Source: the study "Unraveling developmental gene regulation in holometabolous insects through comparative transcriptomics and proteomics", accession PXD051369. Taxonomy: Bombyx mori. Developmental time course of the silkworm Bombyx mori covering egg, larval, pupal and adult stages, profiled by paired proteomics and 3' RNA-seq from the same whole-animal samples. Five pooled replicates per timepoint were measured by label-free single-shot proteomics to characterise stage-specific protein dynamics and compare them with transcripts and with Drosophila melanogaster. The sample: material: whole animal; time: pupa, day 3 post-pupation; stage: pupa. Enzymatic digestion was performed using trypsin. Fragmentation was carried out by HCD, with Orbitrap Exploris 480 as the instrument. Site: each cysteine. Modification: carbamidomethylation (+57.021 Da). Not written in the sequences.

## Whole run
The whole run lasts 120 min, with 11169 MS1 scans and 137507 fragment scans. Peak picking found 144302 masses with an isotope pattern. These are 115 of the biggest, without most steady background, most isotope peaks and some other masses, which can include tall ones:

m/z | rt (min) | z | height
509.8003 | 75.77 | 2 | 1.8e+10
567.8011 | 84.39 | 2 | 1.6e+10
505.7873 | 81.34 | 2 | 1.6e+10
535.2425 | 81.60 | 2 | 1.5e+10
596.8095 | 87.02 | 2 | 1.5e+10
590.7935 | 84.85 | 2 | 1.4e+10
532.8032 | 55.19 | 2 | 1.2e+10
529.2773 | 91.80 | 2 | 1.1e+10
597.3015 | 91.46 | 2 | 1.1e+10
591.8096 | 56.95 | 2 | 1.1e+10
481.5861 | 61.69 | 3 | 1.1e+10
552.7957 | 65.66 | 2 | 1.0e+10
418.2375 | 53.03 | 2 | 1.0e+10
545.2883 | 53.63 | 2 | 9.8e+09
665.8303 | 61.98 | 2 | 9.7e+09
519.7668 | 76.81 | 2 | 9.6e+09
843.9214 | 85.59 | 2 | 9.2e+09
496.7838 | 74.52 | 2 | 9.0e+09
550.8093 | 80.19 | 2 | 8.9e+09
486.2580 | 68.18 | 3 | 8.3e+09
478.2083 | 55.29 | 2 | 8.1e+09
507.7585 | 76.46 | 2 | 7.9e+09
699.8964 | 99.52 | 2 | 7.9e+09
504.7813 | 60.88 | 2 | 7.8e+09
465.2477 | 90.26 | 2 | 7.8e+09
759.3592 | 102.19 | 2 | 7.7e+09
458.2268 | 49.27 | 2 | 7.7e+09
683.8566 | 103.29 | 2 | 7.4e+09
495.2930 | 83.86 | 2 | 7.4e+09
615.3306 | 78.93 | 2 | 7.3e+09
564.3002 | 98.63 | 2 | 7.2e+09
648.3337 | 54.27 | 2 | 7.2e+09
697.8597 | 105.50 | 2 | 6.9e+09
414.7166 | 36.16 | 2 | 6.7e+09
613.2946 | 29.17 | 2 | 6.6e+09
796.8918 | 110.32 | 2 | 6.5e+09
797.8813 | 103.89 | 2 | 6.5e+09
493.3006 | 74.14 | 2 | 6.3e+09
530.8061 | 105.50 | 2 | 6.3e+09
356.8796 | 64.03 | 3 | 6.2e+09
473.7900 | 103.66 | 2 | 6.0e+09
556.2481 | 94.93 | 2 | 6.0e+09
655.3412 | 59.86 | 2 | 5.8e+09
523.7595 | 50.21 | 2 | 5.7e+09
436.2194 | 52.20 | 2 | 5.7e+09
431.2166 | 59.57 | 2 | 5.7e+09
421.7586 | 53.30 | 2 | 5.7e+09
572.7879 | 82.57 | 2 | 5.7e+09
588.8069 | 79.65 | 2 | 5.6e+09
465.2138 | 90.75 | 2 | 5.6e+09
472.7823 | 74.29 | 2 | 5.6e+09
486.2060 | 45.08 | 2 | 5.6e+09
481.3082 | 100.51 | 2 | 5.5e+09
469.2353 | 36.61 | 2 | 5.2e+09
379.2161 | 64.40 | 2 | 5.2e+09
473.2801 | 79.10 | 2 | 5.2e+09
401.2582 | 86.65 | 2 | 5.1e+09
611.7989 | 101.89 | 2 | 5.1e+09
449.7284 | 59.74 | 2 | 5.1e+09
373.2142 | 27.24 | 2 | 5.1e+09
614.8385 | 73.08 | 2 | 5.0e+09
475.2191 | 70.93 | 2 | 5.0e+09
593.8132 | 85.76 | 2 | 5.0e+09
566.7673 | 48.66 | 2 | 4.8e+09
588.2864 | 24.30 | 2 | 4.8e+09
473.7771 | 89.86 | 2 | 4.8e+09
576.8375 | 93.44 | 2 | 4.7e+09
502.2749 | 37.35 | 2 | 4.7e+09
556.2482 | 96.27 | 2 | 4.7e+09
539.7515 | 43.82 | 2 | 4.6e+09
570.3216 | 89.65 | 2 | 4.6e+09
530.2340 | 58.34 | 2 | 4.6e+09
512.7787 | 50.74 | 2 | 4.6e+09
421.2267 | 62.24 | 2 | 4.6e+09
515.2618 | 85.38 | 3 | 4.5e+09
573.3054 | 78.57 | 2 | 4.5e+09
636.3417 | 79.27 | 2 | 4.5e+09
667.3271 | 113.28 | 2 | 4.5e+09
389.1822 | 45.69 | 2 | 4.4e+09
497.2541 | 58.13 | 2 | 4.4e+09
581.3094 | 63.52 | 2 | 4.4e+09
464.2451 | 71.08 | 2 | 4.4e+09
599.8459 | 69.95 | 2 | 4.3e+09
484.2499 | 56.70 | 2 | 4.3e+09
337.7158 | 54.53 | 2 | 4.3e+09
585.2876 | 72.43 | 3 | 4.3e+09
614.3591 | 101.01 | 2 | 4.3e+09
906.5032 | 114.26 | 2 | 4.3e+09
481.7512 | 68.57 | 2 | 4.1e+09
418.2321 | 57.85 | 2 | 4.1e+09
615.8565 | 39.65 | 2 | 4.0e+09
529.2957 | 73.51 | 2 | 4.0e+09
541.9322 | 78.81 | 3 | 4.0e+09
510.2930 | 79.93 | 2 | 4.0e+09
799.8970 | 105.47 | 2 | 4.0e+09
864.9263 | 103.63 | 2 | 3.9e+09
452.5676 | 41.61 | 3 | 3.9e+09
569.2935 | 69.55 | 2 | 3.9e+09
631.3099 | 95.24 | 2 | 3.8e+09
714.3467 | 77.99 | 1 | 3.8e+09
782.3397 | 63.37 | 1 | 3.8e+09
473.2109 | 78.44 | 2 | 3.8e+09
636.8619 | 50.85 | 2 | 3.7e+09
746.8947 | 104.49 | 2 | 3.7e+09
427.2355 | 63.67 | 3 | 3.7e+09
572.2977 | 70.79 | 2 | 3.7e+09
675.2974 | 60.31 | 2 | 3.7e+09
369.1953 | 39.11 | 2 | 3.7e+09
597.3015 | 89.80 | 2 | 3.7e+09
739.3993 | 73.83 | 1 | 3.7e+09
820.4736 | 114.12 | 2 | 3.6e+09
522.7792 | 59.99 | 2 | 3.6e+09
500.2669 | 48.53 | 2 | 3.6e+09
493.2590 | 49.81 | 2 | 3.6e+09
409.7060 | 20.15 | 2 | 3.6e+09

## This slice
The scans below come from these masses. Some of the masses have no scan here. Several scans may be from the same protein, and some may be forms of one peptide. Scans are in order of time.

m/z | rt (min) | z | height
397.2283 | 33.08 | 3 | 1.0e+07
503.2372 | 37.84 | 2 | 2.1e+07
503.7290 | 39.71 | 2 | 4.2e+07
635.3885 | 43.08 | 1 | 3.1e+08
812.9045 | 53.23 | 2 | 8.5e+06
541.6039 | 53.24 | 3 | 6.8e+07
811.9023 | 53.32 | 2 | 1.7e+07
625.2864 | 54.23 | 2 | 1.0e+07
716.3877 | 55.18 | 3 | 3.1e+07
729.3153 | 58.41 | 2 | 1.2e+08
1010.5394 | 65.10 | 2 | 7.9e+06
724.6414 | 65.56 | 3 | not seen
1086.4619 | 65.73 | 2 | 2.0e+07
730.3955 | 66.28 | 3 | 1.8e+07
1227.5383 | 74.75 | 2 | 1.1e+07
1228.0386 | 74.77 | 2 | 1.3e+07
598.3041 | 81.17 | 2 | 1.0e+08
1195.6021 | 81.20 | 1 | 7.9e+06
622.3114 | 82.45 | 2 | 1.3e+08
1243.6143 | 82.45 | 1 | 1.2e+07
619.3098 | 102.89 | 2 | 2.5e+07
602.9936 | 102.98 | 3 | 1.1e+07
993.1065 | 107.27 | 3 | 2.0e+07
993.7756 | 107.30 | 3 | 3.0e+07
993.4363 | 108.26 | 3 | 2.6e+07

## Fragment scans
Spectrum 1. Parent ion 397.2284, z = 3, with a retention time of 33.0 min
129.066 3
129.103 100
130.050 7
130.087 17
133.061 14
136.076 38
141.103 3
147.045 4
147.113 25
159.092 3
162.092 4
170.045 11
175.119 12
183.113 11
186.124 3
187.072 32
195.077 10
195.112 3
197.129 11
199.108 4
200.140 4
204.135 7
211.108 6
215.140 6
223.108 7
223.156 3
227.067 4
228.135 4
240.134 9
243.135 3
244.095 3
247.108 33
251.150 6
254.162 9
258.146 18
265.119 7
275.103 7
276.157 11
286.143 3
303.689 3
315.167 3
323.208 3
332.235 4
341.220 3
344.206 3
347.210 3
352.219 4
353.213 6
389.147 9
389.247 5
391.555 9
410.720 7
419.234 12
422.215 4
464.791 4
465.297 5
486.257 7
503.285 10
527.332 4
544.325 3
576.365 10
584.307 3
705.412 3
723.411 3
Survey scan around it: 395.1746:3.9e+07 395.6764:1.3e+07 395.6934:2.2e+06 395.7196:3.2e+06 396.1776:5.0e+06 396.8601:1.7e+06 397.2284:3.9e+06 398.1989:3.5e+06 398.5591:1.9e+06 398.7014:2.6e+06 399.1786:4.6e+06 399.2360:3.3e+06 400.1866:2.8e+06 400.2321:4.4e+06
Sequences that fit:
1. [Gln->pyro-Glu]-QLKPRPPKEN - 90%
Peak labels: 133.061 = y1; 197.129 = a2; 244.095 = y2-H2O; 303.689 = b5++; 352.219 = b6++; 353.213 = b3; 391.555 = p-NH3+++; 410.720 = y7-NH3++; 419.234 = y7++; 464.791 = b8++; 465.297 = b8++ M+1; 584.307 = y5

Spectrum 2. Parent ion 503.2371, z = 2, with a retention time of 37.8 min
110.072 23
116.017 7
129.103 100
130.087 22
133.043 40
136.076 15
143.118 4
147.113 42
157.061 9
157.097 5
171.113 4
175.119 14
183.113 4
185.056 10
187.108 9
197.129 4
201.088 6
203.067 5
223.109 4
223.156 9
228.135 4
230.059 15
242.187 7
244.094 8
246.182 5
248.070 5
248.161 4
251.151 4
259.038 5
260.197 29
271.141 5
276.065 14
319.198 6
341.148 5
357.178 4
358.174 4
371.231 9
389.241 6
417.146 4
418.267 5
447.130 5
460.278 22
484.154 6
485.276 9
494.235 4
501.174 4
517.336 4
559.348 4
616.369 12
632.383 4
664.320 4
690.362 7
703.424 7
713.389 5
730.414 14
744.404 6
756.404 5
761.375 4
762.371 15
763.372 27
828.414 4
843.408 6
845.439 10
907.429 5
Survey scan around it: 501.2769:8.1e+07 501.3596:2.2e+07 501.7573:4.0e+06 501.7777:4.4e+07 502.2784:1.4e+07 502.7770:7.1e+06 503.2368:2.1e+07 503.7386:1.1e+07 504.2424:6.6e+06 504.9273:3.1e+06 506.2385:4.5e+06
Sequences that fit:
1. CDNGVAELK - 99%
Peak labels: 129.103 = y1-H2O; 130.087 = y1-NH3; 133.043 = a1; 147.113 = y1; 228.135 = int(GVA); 242.187 = y2-H2O; 248.070 = a2; 260.197 = y2; 271.141 = int(NGV); 276.065 = b2; 357.178 = int(GVAE); 371.231 = y3-H2O; 389.241 = y3; 447.130 = b4; 460.278 = y4; 494.235 = p-H2O++; 559.348 = y5; 616.369 = y6; 713.389 = y7-NH3; 730.414 = y7; 828.414 = y8-NH3; 845.439 = y8

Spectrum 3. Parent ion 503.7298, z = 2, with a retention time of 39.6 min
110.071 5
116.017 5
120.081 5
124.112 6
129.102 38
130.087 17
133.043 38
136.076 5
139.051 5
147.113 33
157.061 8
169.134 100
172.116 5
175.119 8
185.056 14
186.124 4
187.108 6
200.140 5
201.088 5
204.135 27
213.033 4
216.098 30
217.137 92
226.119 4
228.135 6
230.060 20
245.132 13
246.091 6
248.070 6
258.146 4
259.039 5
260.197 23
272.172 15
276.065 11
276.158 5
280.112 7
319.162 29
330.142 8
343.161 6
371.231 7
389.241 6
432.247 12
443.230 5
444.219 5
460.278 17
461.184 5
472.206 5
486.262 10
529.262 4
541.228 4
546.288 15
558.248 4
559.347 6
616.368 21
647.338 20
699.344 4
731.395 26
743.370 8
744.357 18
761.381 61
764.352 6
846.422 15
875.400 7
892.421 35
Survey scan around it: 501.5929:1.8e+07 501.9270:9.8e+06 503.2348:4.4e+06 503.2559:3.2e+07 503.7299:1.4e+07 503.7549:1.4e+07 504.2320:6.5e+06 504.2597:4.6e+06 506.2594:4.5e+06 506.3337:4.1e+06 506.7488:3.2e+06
Against scan 2, this peptide measures about 0.99 Da heavier. Recurring here: scan 2's b2, y1, y2, y3, y4, y5 and y6. Shifted by that mass: that scan's y7 to 731.395, y8 to 846.422.
Sequences that fit:
1. CDN[Deamidated]GVAELK - 99%
Peak labels: 129.102 = y1-H2O; 130.087 = y1-NH3; 133.043 = a1; 147.113 = y1; 228.135 = int(GVA); 248.070 = a2; 260.197 = y2; 276.065 = b2; 343.161 = int(N[Deamidated]GVA); 371.231 = y3-H2O; 389.241 = y3; 460.278 = y4; 559.347 = y5; 616.368 = y6; 731.395 = y7; 846.422 = y8

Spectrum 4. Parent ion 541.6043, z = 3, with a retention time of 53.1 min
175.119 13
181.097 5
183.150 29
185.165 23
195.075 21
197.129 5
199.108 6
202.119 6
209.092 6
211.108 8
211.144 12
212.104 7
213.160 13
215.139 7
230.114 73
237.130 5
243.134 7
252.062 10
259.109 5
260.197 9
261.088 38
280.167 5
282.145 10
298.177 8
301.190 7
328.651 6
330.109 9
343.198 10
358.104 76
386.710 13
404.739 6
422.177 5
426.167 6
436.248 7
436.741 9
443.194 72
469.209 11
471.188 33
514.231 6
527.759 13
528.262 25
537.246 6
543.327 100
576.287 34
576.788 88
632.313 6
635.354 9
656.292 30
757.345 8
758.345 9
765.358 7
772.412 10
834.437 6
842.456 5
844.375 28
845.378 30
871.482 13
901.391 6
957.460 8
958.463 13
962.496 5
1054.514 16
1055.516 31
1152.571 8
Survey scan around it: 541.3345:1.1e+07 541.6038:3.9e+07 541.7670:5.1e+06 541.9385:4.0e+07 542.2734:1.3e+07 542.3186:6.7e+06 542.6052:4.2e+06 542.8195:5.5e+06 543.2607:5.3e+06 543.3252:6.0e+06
Sequences that fit:
1. TQLEPPISTPHCSR - 99%
Peak labels: 175.119 = y1; 202.119 = a2; 212.104 = b2-H2O; 230.114 = b2; 280.167 = int(PIS-H2O); 298.177 = int(PIS); 328.651 = y5++; 343.198 = b3; 527.759 = y9++; 576.287 = y10++; 656.292 = y5; 757.345 = y6; 844.375 = y7; 845.378 = y7 M+1; 957.460 = y8; 1054.514 = y9

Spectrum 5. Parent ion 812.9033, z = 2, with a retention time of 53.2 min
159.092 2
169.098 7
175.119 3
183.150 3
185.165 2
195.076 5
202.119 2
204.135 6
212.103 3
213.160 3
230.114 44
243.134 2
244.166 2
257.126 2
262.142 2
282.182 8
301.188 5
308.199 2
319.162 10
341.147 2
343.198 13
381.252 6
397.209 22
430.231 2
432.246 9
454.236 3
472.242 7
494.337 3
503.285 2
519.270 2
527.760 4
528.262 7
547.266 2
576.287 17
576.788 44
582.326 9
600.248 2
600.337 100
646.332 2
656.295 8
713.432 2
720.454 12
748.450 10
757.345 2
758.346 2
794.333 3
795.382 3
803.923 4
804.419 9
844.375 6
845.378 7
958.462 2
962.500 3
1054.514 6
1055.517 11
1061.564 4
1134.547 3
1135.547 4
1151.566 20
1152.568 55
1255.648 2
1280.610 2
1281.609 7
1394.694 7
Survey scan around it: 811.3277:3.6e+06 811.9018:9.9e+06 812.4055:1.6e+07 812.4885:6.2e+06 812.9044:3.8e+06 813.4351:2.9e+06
Sequences that fit:
1. TQLEPPISTPHCSR at M+2 - 99%
Peak labels: 175.119 = y1; 202.119 = a2; 212.103 = b2-H2O; 230.114 = b2; 308.199 = int(PPI); 343.198 = b3; 454.236 = b4-H2O; 472.242 = b4; 527.760 = y9++; 528.262 = y9++ M+1; 576.287 = y10++; 576.788 = y10++ M+1; 656.295 = y5; 757.345 = y6; 758.346 = y6 M+1; 844.375 = y7; 845.378 = y7 M+1; 1054.514 = y9; 1055.517 = y9 M+1; 1134.547 = y10-NH3; 1135.547 = y10-NH3 M+1; 1151.566 = y10; 1152.568 = y10 M+1; 1280.610 = y11; 1281.609 = y11 M+1

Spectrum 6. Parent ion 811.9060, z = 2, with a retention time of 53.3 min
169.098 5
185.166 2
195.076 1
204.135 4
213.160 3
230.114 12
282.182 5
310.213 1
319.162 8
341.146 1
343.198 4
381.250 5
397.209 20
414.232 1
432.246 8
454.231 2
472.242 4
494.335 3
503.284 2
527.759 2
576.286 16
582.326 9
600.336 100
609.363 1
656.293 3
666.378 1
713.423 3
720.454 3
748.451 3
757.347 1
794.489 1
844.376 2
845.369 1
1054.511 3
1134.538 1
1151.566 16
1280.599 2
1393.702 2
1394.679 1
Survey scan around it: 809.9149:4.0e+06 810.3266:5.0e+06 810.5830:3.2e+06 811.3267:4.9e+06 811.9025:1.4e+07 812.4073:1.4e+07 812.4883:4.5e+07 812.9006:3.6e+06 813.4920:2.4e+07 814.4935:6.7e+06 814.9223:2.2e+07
Same neutral mass as scan 4, in a different charge state and at about the same time. The peaks in common include scan 4's b2, b3, y5, y6, y7, y9, y9++ and y10++.
Sequences that fit:
1. TQLEPPISTPHCSR - 99%
Peak labels: 230.114 = b2; 343.198 = b3; 454.231 = b4-H2O; 472.242 = b4; 527.759 = y9++; 576.286 = y10++; 656.293 = y5; 757.347 = y6; 844.376 = y7; 1054.511 = y9; 1134.538 = y10-NH3; 1151.566 = y10; 1280.599 = y11; 1393.702 = y12

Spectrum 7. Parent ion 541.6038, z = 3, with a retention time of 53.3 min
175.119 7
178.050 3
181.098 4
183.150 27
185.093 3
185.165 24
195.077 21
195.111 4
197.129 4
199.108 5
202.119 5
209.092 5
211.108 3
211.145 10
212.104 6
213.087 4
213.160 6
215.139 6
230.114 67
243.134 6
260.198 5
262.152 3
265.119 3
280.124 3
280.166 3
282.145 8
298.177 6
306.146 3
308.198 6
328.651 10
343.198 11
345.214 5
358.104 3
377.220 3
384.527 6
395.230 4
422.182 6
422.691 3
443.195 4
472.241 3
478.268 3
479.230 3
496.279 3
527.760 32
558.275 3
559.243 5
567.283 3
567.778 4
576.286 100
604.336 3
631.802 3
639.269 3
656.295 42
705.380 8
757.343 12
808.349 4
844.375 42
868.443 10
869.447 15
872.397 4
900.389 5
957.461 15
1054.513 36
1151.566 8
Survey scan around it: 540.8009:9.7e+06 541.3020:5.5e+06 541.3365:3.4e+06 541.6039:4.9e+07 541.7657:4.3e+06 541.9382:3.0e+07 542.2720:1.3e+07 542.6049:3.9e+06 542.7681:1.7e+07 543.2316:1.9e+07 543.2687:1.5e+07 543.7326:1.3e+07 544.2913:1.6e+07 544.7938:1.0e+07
Same precursor as scan 4 and at about the same time. The peaks in common include scan 4's y5, y5++, y6, y7, y8, y9, y9++ and y10++.
Sequences that fit:
1. TQLEPPISTPHCSR - 99%
Peak labels: 175.119 = y1; 181.098 = int(TP-H2O); 183.150 = int(PI-CO); 199.108 = int(TP); 202.119 = a2; 211.145 = int(PI); 212.104 = b2-H2O; 213.087 = b2-NH3; 215.139 = int(LE-CO); 230.114 = b2; 243.134 = int(LE); 262.152 = y2; 280.124 = y4++; 280.166 = int(PIS-H2O); 298.177 = int(PIS); 308.198 = int(PPI); 328.651 = y5++; 343.198 = b3; 395.230 = int(PPIS); 422.182 = y3; 422.691 = y7++; 472.241 = b4; 479.230 = y8++; 496.279 = int(PPIST); 527.760 = y9++; 559.243 = y4; 567.283 = y10-H2O++; 567.778 = y10-NH3++; 576.286 = y10++; 631.802 = y11-H2O++; 639.269 = y5-NH3; 656.295 = y5; 757.343 = y6; 844.375 = y7; 957.461 = y8; 1054.513 = y9; 1151.566 = y10

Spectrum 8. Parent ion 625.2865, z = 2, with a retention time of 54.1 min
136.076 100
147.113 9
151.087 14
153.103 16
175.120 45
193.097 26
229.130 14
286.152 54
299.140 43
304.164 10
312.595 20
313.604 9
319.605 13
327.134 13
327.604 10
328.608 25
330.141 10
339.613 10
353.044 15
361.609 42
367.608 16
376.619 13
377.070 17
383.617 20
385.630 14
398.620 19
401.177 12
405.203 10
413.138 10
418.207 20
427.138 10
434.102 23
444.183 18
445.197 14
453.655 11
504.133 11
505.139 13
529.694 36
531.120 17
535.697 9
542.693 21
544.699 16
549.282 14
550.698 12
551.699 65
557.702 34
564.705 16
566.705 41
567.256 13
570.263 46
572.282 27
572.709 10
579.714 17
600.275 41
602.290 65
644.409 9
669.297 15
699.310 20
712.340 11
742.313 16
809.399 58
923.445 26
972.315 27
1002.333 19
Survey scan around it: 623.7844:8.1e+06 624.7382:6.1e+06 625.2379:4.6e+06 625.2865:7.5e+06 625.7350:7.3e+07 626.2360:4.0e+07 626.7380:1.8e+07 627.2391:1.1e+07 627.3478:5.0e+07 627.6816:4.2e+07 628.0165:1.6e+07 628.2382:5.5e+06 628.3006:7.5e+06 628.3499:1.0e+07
Sequences that fit:
1. YYNPYYNPR - 99%
Peak labels: 136.076 = imm. Y; 175.120 = y1; 299.140 = a2; 327.134 = b2; 405.203 = y6++; 549.282 = y4; 712.340 = y5; 809.399 = y6; 923.445 = y7

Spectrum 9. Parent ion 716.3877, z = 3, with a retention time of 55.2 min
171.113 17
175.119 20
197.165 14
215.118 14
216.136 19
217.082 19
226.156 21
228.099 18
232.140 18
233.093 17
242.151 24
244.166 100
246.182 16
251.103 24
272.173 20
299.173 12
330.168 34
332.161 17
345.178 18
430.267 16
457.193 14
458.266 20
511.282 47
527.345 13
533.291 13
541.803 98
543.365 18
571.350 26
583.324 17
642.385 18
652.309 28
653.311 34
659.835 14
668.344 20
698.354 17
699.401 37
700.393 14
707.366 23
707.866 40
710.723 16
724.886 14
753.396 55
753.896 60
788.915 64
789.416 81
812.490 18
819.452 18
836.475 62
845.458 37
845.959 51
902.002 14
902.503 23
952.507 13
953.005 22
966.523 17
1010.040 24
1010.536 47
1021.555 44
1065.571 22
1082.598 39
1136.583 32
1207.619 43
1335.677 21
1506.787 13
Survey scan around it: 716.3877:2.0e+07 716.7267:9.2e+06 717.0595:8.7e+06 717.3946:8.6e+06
Sequences that fit:
1. KSELLAGLQADGQPRPNQPK - 90%
Peak labels: 171.113 = int(GL); 216.136 = b2; 217.082 = int(SE); 226.156 = y2-H2O; 242.151 = int(LQ); 244.166 = y2; 299.173 = int(GLQ); 330.168 = int(SEL); 345.178 = b3; 430.267 = a4; 458.266 = b4; 511.282 = y9++; 571.350 = b5; 583.324 = y5; 642.385 = b6; 659.835 = y12-NH3++; 668.344 = y12++; 699.401 = b7; 710.723 = p-NH3+++; 724.886 = y13++; 753.396 = y14++; 753.896 = y14++ M+1; 788.915 = y15++; 789.416 = y15++ M+1; 812.490 = b8; 819.452 = y7-NH3; 836.475 = y7; 845.458 = y16++; 845.959 = y16++ M+1; 902.002 = y17++; 902.503 = y17++ M+1; 952.507 = b18++; 953.005 = b18++ M+1; 966.523 = y18++; 1010.040 = y19++; 1010.536 = y19++ M+1; 1021.555 = y9; 1136.583 = y10; 1207.619 = y11; 1335.677 = y12

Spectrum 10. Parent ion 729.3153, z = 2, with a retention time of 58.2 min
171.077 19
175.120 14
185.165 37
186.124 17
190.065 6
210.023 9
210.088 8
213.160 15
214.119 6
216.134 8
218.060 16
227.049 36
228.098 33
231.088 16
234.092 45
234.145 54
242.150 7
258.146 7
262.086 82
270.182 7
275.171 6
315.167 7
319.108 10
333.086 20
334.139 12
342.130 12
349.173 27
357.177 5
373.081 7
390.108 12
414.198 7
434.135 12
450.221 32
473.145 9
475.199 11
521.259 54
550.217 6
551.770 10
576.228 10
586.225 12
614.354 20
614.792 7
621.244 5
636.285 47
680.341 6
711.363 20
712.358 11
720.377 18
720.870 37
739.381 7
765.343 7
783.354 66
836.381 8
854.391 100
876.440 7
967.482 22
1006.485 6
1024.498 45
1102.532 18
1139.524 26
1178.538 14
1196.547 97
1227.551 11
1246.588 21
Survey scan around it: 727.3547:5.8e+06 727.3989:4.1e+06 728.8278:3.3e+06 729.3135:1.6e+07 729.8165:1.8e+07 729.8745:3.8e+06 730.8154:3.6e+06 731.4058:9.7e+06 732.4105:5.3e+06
Sequences that fit:
1. TCGN[Deamidated]GLAFDATDSK - 99%
Peak labels: 190.065 = int(CG-CO); 216.134 = y2-H2O; 218.060 = int(CG); 234.092 = a2; 234.145 = y2; 242.150 = int(GLA); 262.086 = b2; 319.108 = b3; 333.086 = int(CGN[Deamidated]); 334.139 = int(AFD); 349.173 = y3; 357.177 = int(N[Deamidated]GLA); 390.108 = int(CGN[Deamidated]G); 434.135 = b4; 450.221 = y4; 473.145 = b5-H2O; 521.259 = y5; 586.225 = b6-H2O; 636.285 = y6; 765.343 = y7-H2O; 783.354 = y7; 836.381 = y8-H2O; 854.391 = y8; 967.482 = y9; 1006.485 = y10-H2O; 1024.498 = y10; 1139.524 = y11; 1178.538 = y12-H2O; 1196.547 = y12

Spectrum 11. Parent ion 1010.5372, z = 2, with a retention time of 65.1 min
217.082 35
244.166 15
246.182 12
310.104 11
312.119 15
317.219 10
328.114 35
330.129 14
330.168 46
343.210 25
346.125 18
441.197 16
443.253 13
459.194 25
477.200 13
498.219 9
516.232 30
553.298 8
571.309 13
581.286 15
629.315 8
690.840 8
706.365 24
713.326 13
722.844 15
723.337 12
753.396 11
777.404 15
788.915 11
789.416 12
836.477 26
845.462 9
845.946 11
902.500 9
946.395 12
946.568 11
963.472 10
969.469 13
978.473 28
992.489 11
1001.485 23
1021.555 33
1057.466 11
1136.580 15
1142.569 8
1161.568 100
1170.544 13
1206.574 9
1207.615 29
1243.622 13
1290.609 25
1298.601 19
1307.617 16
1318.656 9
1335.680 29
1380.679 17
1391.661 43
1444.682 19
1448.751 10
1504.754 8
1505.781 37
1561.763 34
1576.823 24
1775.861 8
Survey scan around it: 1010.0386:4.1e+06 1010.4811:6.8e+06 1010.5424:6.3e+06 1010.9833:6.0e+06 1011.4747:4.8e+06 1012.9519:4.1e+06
Sequences that fit:
1. SELLAGLQADGQPRPNQPK at M+1 - 99%
Peak labels: 217.082 = b2; 244.166 = y2; 330.168 = b3; 443.253 = b4; 553.298 = b6-H2O; 571.309 = b6; 753.396 = y14++; 788.915 = y15++; 789.416 = y15++ M+1; 836.477 = y7; 845.462 = y16++; 1021.555 = y9; 1136.580 = y10; 1207.615 = y11; 1318.656 = y12-NH3; 1335.680 = y12; 1448.751 = y13; 1505.781 = y14; 1576.823 = y15

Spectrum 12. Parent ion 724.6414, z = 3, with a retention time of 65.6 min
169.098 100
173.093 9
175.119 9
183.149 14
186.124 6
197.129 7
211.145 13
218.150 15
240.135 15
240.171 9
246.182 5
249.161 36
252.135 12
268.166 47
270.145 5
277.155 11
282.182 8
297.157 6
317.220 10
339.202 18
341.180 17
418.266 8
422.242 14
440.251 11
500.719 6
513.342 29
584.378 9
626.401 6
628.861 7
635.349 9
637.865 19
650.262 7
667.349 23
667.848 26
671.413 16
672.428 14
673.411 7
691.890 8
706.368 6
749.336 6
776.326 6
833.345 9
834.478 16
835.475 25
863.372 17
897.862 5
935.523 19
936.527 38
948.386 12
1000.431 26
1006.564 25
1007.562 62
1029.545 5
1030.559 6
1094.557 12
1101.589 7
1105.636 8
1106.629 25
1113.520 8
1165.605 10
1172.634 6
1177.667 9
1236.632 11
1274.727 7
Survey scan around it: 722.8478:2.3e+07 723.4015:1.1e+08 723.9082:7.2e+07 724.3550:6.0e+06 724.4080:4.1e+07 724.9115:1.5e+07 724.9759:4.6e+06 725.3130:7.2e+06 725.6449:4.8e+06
Sequences that fit:
1. YLTENCDYLHNVECGER - 99%
Peak labels: 175.119 = y1; 249.161 = a2; 277.155 = b2; 500.719 = y8++; 650.262 = y5; 749.336 = y6; 776.326 = y12++; 833.345 = y13++; 863.372 = y7; 897.862 = y14++; 948.386 = y15++; 1000.431 = y8; 1113.520 = y9

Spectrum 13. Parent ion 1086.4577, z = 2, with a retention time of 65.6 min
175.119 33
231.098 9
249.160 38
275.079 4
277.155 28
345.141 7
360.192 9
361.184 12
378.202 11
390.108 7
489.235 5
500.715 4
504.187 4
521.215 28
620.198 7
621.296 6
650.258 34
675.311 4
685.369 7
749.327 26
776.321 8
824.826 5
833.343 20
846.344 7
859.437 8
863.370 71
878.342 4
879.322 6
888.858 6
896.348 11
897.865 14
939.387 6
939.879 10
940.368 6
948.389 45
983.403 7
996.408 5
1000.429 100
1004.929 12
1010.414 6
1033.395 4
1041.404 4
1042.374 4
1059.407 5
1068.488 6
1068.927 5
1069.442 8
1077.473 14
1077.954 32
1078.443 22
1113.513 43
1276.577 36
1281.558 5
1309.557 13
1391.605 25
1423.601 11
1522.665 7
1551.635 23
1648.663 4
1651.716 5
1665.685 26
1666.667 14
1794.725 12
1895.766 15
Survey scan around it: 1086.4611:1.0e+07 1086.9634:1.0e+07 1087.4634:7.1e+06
Same neutral mass as scan 12, in a different charge state and at about the same time. Shared peaks include scan 12's y7, y8, y8++, y9, y12++, y13++, y14++ and y15++.
Sequences that fit:
1. YLTENCDYLHNVECGER - 99%
Peak labels: 175.119 = y1; 231.098 = int(TE); 249.160 = a2; 275.079 = int(NC); 277.155 = b2; 345.141 = int(TEN); 360.192 = b3-H2O; 361.184 = y3; 378.202 = b3; 390.108 = int(NCD); 489.235 = b4-H2O; 500.715 = y8++; 504.187 = y4-NH3; 521.215 = y4; 650.258 = y5; 749.327 = y6; 776.321 = y12++; 824.826 = y13-NH3++; 833.343 = y13++; 846.344 = y7-NH3; 863.370 = y7; 878.342 = b7-H2O; 879.322 = b7-NH3; 888.858 = y14-H2O++; 896.348 = b7; 897.865 = y14++; 939.387 = y15-H2O++; 939.879 = y15-NH3++; 948.389 = y15++; 983.403 = y8-NH3; 996.408 = y16-NH3++; 1000.429 = y8; 1004.929 = y16++; 1041.404 = b8-H2O; 1059.407 = b8; 1077.954 = p-NH3++; 1113.513 = y9; 1276.577 = y10; 1281.558 = a10; 1309.557 = b10; 1391.605 = y11; 1423.601 = b11; 1522.665 = b12; 1551.635 = y12; 1648.663 = y13-NH3; 1651.716 = b13; 1665.685 = y13; 1794.725 = y14; 1895.766 = y15

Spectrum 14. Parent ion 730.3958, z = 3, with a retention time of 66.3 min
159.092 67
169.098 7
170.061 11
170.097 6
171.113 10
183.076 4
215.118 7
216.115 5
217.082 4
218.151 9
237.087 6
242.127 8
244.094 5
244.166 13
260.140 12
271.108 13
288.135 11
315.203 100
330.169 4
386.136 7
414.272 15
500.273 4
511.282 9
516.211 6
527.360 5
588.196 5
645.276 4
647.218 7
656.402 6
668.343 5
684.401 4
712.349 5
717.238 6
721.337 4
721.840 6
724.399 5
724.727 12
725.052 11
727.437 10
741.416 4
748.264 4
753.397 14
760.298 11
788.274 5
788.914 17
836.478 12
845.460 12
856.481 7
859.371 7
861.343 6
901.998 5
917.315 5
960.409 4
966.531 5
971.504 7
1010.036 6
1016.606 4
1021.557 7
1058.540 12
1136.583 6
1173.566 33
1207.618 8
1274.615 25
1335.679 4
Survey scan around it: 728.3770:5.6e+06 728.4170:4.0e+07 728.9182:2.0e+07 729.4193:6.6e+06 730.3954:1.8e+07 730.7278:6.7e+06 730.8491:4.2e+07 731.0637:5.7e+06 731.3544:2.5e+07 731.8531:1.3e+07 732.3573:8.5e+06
Against scan 9, the neutral mass is about 42.02 Da heavier. The peaks in common include that scan's y11, y12, y12++, y14++, y15++, y16++, y17++ and y19++. Shifted by that mass: scan 9's b6 to 684.401, b7 to 741.416.
Sequences that fit:
1. [Acetyl]-KSELLAGLQADGQPRPNQPK - 80%
2. K[Acetyl]SELLAGLQADGQPRPNQPK - 10%
Positional isomers that this scan does not fully resolve.
Peak labels, taking the likeliest candidate: 171.113 = b1; 242.127 = b4-NH3++; 244.094 = int(ADG); 244.166 = y2; 330.169 = int(SEL); 500.273 = b4; 511.282 = y9++; 656.402 = a6; 668.343 = y12++; 684.401 = b6; 724.399 = p-H2O+++; 724.727 = p-NH3+++; 741.416 = b7; 753.397 = y14++; 788.914 = y15++; 836.478 = y7; 845.460 = y16++; 901.998 = y17++; 1010.036 = y19++; 1021.557 = y9; 1136.583 = y10; 1207.618 = y11; 1335.679 = y12

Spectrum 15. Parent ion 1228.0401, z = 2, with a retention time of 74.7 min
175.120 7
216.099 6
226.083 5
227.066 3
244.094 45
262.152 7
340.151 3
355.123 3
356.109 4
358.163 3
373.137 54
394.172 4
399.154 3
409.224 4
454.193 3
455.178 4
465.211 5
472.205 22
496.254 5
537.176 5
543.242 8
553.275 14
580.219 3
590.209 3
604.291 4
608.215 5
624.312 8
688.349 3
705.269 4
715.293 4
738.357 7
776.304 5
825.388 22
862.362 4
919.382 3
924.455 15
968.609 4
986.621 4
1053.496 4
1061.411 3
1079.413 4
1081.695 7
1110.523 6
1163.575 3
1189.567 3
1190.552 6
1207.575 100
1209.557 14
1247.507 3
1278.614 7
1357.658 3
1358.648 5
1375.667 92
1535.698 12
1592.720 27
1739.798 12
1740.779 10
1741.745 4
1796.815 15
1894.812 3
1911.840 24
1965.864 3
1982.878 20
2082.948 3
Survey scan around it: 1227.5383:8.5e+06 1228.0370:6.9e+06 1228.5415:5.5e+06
Sequences that fit:
1. NEEVAN[Deamidated]GFGCPAPGEVSNAGSFSR at M+1 - 90%
Peak labels: 175.120 = y1; 216.099 = a2; 226.083 = b2-H2O; 227.066 = b2-NH3; 244.094 = b2; 262.152 = y2; 340.151 = int(EEV-H2O); 355.123 = b3-H2O; 356.109 = b3-NH3; 358.163 = int(EEV); 373.137 = b3; 409.224 = y3; 454.193 = b4-H2O; 455.178 = b4-NH3; 472.205 = b4; 496.254 = y4; 543.242 = b5; 553.275 = y5; 604.291 = y12++; 624.312 = y6; 715.293 = b7; 738.357 = y7; 825.388 = y8; 862.362 = b8; 919.382 = b9; 924.455 = y9; 1053.496 = y10; 1061.411 = b10-H2O; 1079.413 = b10; 1110.523 = y11; 1189.567 = y12-H2O; 1190.552 = y12-NH3; 1207.575 = y12; 1247.507 = b12; 1278.614 = y13; 1357.658 = y14-H2O; 1358.648 = y14-NH3; 1375.667 = y14; 1535.698 = y15; 1592.720 = y16; 1739.798 = y17; 1796.815 = y18; 1894.812 = y19-NH3; 1911.840 = y19; 1965.864 = y20-NH3; 1982.878 = y20

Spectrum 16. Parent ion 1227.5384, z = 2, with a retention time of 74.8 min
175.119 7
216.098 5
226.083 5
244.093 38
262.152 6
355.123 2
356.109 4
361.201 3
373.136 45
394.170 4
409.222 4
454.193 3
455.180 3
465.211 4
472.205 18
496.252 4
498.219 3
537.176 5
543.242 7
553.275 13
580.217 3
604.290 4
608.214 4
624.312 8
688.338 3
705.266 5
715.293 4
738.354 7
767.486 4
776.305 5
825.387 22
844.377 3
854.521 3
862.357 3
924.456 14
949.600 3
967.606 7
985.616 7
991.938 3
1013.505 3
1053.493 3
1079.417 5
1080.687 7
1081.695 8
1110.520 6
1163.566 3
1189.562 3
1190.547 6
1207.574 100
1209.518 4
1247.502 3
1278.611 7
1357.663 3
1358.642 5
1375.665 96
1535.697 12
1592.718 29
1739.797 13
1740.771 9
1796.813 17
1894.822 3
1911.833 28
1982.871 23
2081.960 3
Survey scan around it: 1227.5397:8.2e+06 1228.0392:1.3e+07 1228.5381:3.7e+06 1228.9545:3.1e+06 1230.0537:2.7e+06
Sequences that fit:
1. NEEVAN[Deamidated]GFGCPAPGEVSNAGSFSR - 99%
Peak labels: 175.119 = y1; 216.098 = a2; 226.083 = b2-H2O; 244.093 = b2; 262.152 = y2; 355.123 = b3-H2O; 356.109 = b3-NH3; 373.136 = b3; 409.222 = y3; 454.193 = b4-H2O; 455.180 = b4-NH3; 472.205 = b4; 496.252 = y4; 543.242 = b5; 553.275 = y5; 604.290 = y12++; 624.312 = y6; 688.338 = y14++; 715.293 = b7; 738.354 = y7; 825.387 = y8; 862.357 = b8; 924.456 = y9; 991.938 = y20++; 1053.493 = y10; 1079.417 = b10; 1110.520 = y11; 1189.562 = y12-H2O; 1190.547 = y12-NH3; 1207.574 = y12; 1247.502 = b12; 1278.611 = y13; 1357.663 = y14-H2O; 1358.642 = y14-NH3; 1375.665 = y14; 1535.697 = y15; 1592.718 = y16; 1739.797 = y17; 1796.813 = y18; 1894.822 = y19-NH3; 1911.833 = y19; 1982.871 = y20

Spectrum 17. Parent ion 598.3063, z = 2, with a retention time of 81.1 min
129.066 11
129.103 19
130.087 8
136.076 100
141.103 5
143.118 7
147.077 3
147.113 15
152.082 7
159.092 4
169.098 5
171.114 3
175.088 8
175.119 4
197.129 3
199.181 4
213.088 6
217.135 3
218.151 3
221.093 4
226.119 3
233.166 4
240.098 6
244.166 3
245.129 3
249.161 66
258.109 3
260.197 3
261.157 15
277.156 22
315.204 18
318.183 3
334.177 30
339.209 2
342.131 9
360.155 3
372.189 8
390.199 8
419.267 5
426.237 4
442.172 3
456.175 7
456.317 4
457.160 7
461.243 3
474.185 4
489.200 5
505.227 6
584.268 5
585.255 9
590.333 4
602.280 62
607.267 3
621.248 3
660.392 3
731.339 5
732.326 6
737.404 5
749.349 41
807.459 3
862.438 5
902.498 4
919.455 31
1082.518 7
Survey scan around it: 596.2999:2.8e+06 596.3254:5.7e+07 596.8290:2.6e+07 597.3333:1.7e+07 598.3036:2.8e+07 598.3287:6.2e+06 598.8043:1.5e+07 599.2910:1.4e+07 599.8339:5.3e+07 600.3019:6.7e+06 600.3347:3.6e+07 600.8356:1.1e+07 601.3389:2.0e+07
Sequences that fit:
1. LYGIFPDENK - 99%
Peak labels: 129.103 = y1-H2O; 130.087 = y1-NH3; 136.076 = imm. Y; 143.118 = int(GI-CO); 147.113 = y1; 171.114 = int(GI); 213.088 = int(PD); 217.135 = int(FP-CO); 221.093 = int(YG); 245.129 = int(FP); 249.161 = a2; 261.157 = y2; 277.156 = b2; 318.183 = int(GIF); 334.177 = b3; 342.131 = int(PDE); 360.155 = int(FPD); 372.189 = y3-H2O; 390.199 = y3; 456.175 = int(PDEN); 489.200 = int(FPDE); 505.227 = y4; 584.268 = y5-H2O; 585.255 = y5-NH3; 602.280 = y5; 731.339 = y6-H2O; 732.326 = y6-NH3; 749.349 = y6; 862.438 = y7; 919.455 = y8; 1082.518 = y9

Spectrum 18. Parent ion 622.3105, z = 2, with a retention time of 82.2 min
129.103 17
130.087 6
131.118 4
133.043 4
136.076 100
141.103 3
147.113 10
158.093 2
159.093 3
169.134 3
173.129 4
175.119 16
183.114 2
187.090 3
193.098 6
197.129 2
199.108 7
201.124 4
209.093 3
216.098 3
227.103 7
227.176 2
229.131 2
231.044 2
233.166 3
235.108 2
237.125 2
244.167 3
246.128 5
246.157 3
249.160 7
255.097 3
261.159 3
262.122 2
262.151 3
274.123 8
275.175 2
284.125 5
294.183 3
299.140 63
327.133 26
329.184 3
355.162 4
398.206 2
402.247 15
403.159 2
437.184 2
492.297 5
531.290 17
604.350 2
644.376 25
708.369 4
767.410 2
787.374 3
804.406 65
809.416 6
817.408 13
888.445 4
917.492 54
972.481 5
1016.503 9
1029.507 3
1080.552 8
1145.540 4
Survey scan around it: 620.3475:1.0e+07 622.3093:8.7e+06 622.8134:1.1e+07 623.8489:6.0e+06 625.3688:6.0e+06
Sequences that fit:
1. YYICLEGVAR - 99%
Peak labels: 133.043 = imm. C(cam); 136.076 = imm. Y; 158.093 = y1-NH3; 175.119 = y1; 229.131 = y2-NH3; 246.128 = int(IC-CO); 246.157 = y2; 274.123 = int(IC); 299.140 = a2; 327.133 = b2; 402.247 = y4; 437.184 = int(YIC); 531.290 = y5; 644.376 = y6; 787.374 = y7-NH3; 804.406 = y7; 917.492 = y8; 1080.552 = y9

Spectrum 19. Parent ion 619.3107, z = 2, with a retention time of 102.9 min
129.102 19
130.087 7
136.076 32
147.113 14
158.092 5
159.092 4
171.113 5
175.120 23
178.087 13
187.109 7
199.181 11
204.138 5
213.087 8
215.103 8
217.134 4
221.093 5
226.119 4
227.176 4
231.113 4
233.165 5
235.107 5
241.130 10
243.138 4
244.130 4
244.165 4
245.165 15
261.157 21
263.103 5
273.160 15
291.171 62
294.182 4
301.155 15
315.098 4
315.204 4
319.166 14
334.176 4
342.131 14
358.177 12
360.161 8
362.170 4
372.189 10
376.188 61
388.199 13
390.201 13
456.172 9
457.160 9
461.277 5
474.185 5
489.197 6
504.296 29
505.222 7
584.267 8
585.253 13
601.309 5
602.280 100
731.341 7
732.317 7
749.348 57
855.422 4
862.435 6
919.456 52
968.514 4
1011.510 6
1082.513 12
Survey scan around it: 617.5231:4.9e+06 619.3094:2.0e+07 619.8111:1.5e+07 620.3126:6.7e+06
Compared with scan 17, this peptide measures about 42.01 Da heavier. Shared peaks include scan 17's y2, y3, y4, y5, y6, y7, y8 and y9. Moved by the same mass: scan 17's b2 to 319.166, b3 to 376.188.
Sequences that fit:
1. [Acetyl]-LYGIFPDENK - 90%
Peak labels: 129.102 = y1-H2O; 130.087 = y1-NH3; 136.076 = imm. Y; 147.113 = y1; 171.113 = int(GI); 213.087 = int(PD); 221.093 = int(YG); 244.130 = y2-NH3; 261.157 = y2; 291.171 = a2; 301.155 = b2-H2O; 319.166 = b2; 334.176 = int(YGI); 342.131 = int(PDE); 358.177 = b3-H2O; 372.189 = y3-H2O; 376.188 = b3; 390.201 = y3; 456.172 = int(PDEN); 489.197 = int(FPDE); 505.222 = y4; 584.267 = y5-H2O; 585.253 = y5-NH3; 602.280 = y5; 731.341 = y6-H2O; 732.317 = y6-NH3; 749.348 = y6; 862.435 = y7; 919.456 = y8; 1082.513 = y9

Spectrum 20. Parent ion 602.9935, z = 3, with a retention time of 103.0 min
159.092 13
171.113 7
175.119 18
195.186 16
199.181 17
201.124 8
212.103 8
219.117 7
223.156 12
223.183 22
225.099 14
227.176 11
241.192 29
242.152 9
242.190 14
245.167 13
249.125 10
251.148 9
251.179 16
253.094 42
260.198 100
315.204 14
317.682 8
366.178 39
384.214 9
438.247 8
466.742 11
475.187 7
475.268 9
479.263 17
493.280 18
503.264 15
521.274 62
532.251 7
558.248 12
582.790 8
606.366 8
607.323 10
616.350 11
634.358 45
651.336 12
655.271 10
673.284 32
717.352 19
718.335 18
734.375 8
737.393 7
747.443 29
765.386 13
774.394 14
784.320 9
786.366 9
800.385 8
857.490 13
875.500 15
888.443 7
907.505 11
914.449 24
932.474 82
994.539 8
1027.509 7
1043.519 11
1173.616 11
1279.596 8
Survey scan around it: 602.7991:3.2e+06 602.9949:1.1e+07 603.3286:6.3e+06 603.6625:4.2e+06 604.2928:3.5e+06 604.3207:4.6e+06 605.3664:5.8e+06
Sequences that fit:
1. FYKPHMKQLTEKTR - 90%
Peak labels: 175.119 = y1; 317.682 = y5++; 438.247 = y7++; 466.742 = b7++; 616.350 = y5-H2O; 634.358 = y5; 747.443 = y6; 786.366 = b6-H2O; 857.490 = y7-H2O; 875.500 = y7; 932.474 = b7; 1043.519 = b8-NH3; 1173.616 = b9

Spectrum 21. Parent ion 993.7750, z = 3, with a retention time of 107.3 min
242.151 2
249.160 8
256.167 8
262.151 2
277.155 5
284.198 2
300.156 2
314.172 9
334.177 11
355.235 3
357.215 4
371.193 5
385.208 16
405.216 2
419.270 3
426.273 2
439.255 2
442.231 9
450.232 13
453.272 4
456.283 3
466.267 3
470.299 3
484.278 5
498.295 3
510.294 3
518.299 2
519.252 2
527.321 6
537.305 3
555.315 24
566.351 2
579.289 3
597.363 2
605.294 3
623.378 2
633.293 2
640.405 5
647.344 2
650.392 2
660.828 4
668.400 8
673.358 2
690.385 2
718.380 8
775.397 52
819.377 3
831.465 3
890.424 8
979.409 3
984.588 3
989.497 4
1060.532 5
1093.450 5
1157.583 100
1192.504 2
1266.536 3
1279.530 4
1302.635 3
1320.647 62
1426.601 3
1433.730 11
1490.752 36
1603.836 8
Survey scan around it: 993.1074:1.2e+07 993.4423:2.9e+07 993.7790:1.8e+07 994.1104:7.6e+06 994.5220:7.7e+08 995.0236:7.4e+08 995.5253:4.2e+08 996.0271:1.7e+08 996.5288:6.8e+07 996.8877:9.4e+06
Sequences that fit:
1. LYGIFPDENKCDVFWNCWNGEASR at M+2 - 85%
Peak labels: 249.160 = a2; 262.151 = y2; 277.155 = b2; 334.177 = b3; 519.252 = y5; 633.293 = y6; 819.377 = y7; 979.409 = y8; 1093.450 = y9; 1192.504 = y19++; 1279.530 = y10; 1426.601 = y11

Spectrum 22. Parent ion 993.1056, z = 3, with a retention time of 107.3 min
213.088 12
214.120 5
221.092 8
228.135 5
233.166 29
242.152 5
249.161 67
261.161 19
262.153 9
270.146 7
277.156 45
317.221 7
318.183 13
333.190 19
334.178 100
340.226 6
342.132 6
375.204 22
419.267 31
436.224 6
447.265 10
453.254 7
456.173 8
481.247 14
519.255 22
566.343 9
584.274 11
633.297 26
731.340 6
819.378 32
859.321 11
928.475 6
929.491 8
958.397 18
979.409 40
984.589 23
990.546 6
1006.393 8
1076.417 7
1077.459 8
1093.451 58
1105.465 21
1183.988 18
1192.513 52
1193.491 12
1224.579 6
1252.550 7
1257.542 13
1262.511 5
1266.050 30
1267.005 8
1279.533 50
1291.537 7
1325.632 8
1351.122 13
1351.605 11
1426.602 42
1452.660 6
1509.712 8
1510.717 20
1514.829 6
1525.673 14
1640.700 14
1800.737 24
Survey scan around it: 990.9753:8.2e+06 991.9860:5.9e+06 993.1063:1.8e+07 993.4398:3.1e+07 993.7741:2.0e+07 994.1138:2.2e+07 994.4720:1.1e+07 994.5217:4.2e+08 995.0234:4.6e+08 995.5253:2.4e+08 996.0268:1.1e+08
Sequences that fit:
1. LYGIFPDENKCDVFWNCWNGEASR - 99%
Peak labels: 213.088 = int(PD); 221.092 = int(YG); 233.166 = int(IF-CO); 249.161 = a2; 261.161 = int(IF); 262.153 = y2; 277.156 = b2; 318.183 = int(GIF); 333.190 = y3; 334.178 = b3; 342.132 = int(PDE); 419.267 = a4; 447.265 = b4; 456.173 = int(PDEN); 481.247 = int(YGIF); 519.255 = y5; 584.274 = int(PDENK); 633.297 = y6; 819.378 = y7; 979.409 = y8; 1076.417 = y9-NH3; 1077.459 = y17-H2O++; 1093.451 = y9; 1183.988 = y19-NH3++; 1262.511 = y10-NH3; 1279.533 = y10; 1426.602 = y11; 1452.660 = b12; 1525.673 = y12; 1640.700 = y13; 1800.737 = y14

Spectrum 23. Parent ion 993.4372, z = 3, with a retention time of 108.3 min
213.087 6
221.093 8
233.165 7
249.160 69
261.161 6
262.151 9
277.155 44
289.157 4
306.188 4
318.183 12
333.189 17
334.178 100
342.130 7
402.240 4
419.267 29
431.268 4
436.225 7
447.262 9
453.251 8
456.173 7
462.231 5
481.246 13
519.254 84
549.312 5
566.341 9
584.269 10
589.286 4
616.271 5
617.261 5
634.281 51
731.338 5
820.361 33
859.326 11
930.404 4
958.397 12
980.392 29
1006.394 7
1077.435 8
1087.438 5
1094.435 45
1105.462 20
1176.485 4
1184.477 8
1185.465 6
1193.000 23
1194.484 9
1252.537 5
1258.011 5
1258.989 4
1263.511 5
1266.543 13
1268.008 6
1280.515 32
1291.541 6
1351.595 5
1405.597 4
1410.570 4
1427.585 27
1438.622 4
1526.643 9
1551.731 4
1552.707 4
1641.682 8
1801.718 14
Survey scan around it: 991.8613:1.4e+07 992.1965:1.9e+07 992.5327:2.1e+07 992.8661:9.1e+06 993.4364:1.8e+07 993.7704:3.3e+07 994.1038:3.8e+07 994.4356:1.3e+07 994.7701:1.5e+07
Relative to scan 22, the neutral mass is about 0.99 Da heavier. Shared peaks include scan 22's b2, b3, b4, y2, y3 and y5. Moved by the same mass: that scan's y6 to 634.281, y7 to 820.361, y8 to 980.392, y9 to 1094.435, y10 to 1280.515.
Sequences that fit:
1. LYGIFPDENKCDVFWNCWN[Deamidated]GEASR - 99%
Peak labels: 213.087 = int(PD); 221.093 = int(YG); 233.165 = int(IF-CO); 249.160 = a2; 261.161 = int(IF); 262.151 = y2; 277.155 = b2; 318.183 = int(GIF); 333.189 = y3; 334.178 = b3; 342.130 = int(PDE); 419.267 = a4; 447.262 = b4; 456.173 = int(PDEN); 462.231 = y4; 481.246 = int(YGIF); 519.254 = y5; 584.269 = int(PDENK); 616.271 = y6-H2O; 634.281 = y6; 820.361 = y7; 980.392 = y8; 1094.435 = y9; 1184.477 = y19-NH3++; 1193.000 = y19++; 1258.011 = y20-NH3++; 1280.515 = y10; 1410.570 = y11-NH3; 1427.585 = y11; 1526.643 = y12; 1551.731 = b13; 1641.682 = y13; 1801.718 = y14

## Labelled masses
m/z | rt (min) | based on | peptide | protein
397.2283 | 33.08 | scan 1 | [Gln->pyro-Glu]-QLKPRPPKEN | Gasp (Q1HPN5)
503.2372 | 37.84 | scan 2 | CDNGVAELK | Gasp (Q1HPN5)
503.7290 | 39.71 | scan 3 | CDN[Deamidated]GVAELK | Gasp (Q1HPN5)
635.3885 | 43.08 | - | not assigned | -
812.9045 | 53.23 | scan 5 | TQLEPPISTPHCSR at M+2 | Gasp (Q1HPN5)
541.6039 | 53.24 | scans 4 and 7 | TQLEPPISTPHCSR | Gasp (Q1HPN5)
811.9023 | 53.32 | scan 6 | TQLEPPISTPHCSR | Gasp (Q1HPN5)
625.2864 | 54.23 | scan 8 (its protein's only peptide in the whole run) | YYNPYYNPR | Cuticle protein (A0A8R1WLL5) (rests on one peptide)
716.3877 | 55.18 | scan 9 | KSELLAGLQADGQPRPNQPK | Gasp (Q1HPN5)
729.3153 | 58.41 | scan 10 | TCGN[Deamidated]GLAFDATDSK | Gasp (Q1HPN5)
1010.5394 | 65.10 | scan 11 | SELLAGLQADGQPRPNQPK at M+1 | Gasp (Q1HPN5)
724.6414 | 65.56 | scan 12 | YLTENCDYLHNVECGER | Gasp (Q1HPN5)
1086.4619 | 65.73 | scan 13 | YLTENCDYLHNVECGER | Gasp (Q1HPN5)
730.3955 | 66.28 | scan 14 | [Acetyl]-KSELLAGLQADGQPRPNQPK (site uncertain) | Gasp (Q1HPN5)
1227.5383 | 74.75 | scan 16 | NEEVAN[Deamidated]GFGCPAPGEVSNAGSFSR | Gasp (Q1HPN5)
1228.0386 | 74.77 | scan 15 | NEEVAN[Deamidated]GFGCPAPGEVSNAGSFSR at M+1 | Gasp (Q1HPN5)
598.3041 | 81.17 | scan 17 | LYGIFPDENK | Gasp (Q1HPN5)
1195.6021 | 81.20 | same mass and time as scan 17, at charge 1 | LYGIFPDENK | Gasp (Q1HPN5)
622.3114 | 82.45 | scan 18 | YYICLEGVAR | Gasp (Q1HPN5)
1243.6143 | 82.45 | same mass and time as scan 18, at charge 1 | YYICLEGVAR | Gasp (Q1HPN5)
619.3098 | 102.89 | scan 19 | [Acetyl]-LYGIFPDENK | Gasp (Q1HPN5)
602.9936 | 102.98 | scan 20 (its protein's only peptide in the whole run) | FYKPHMKQLTEKTR | Sm domain-containing protein (A0A8R1WID2) (rests on one peptide)
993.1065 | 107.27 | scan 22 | LYGIFPDENKCDVFWNCWNGEASR | Gasp (Q1HPN5)
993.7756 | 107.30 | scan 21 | LYGIFPDENKCDVFWNCWNGEASR at M+2 | Gasp (Q1HPN5)
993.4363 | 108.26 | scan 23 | LYGIFPDENKCDVFWNCWN[Deamidated]GEASR | Gasp (Q1HPN5)

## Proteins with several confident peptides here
- Scans 1, 2, 3, 4, 5, 6, 7, 9, 10, 11, 12, 13, 14, 15, 16, 17, 18, 19, 21, 22 and 23: 11 peptides of Gasp (733010, Q1HPN5). These scans cover residues 43-120, 147-170, 180-189 and 233-262 of its 262 residues.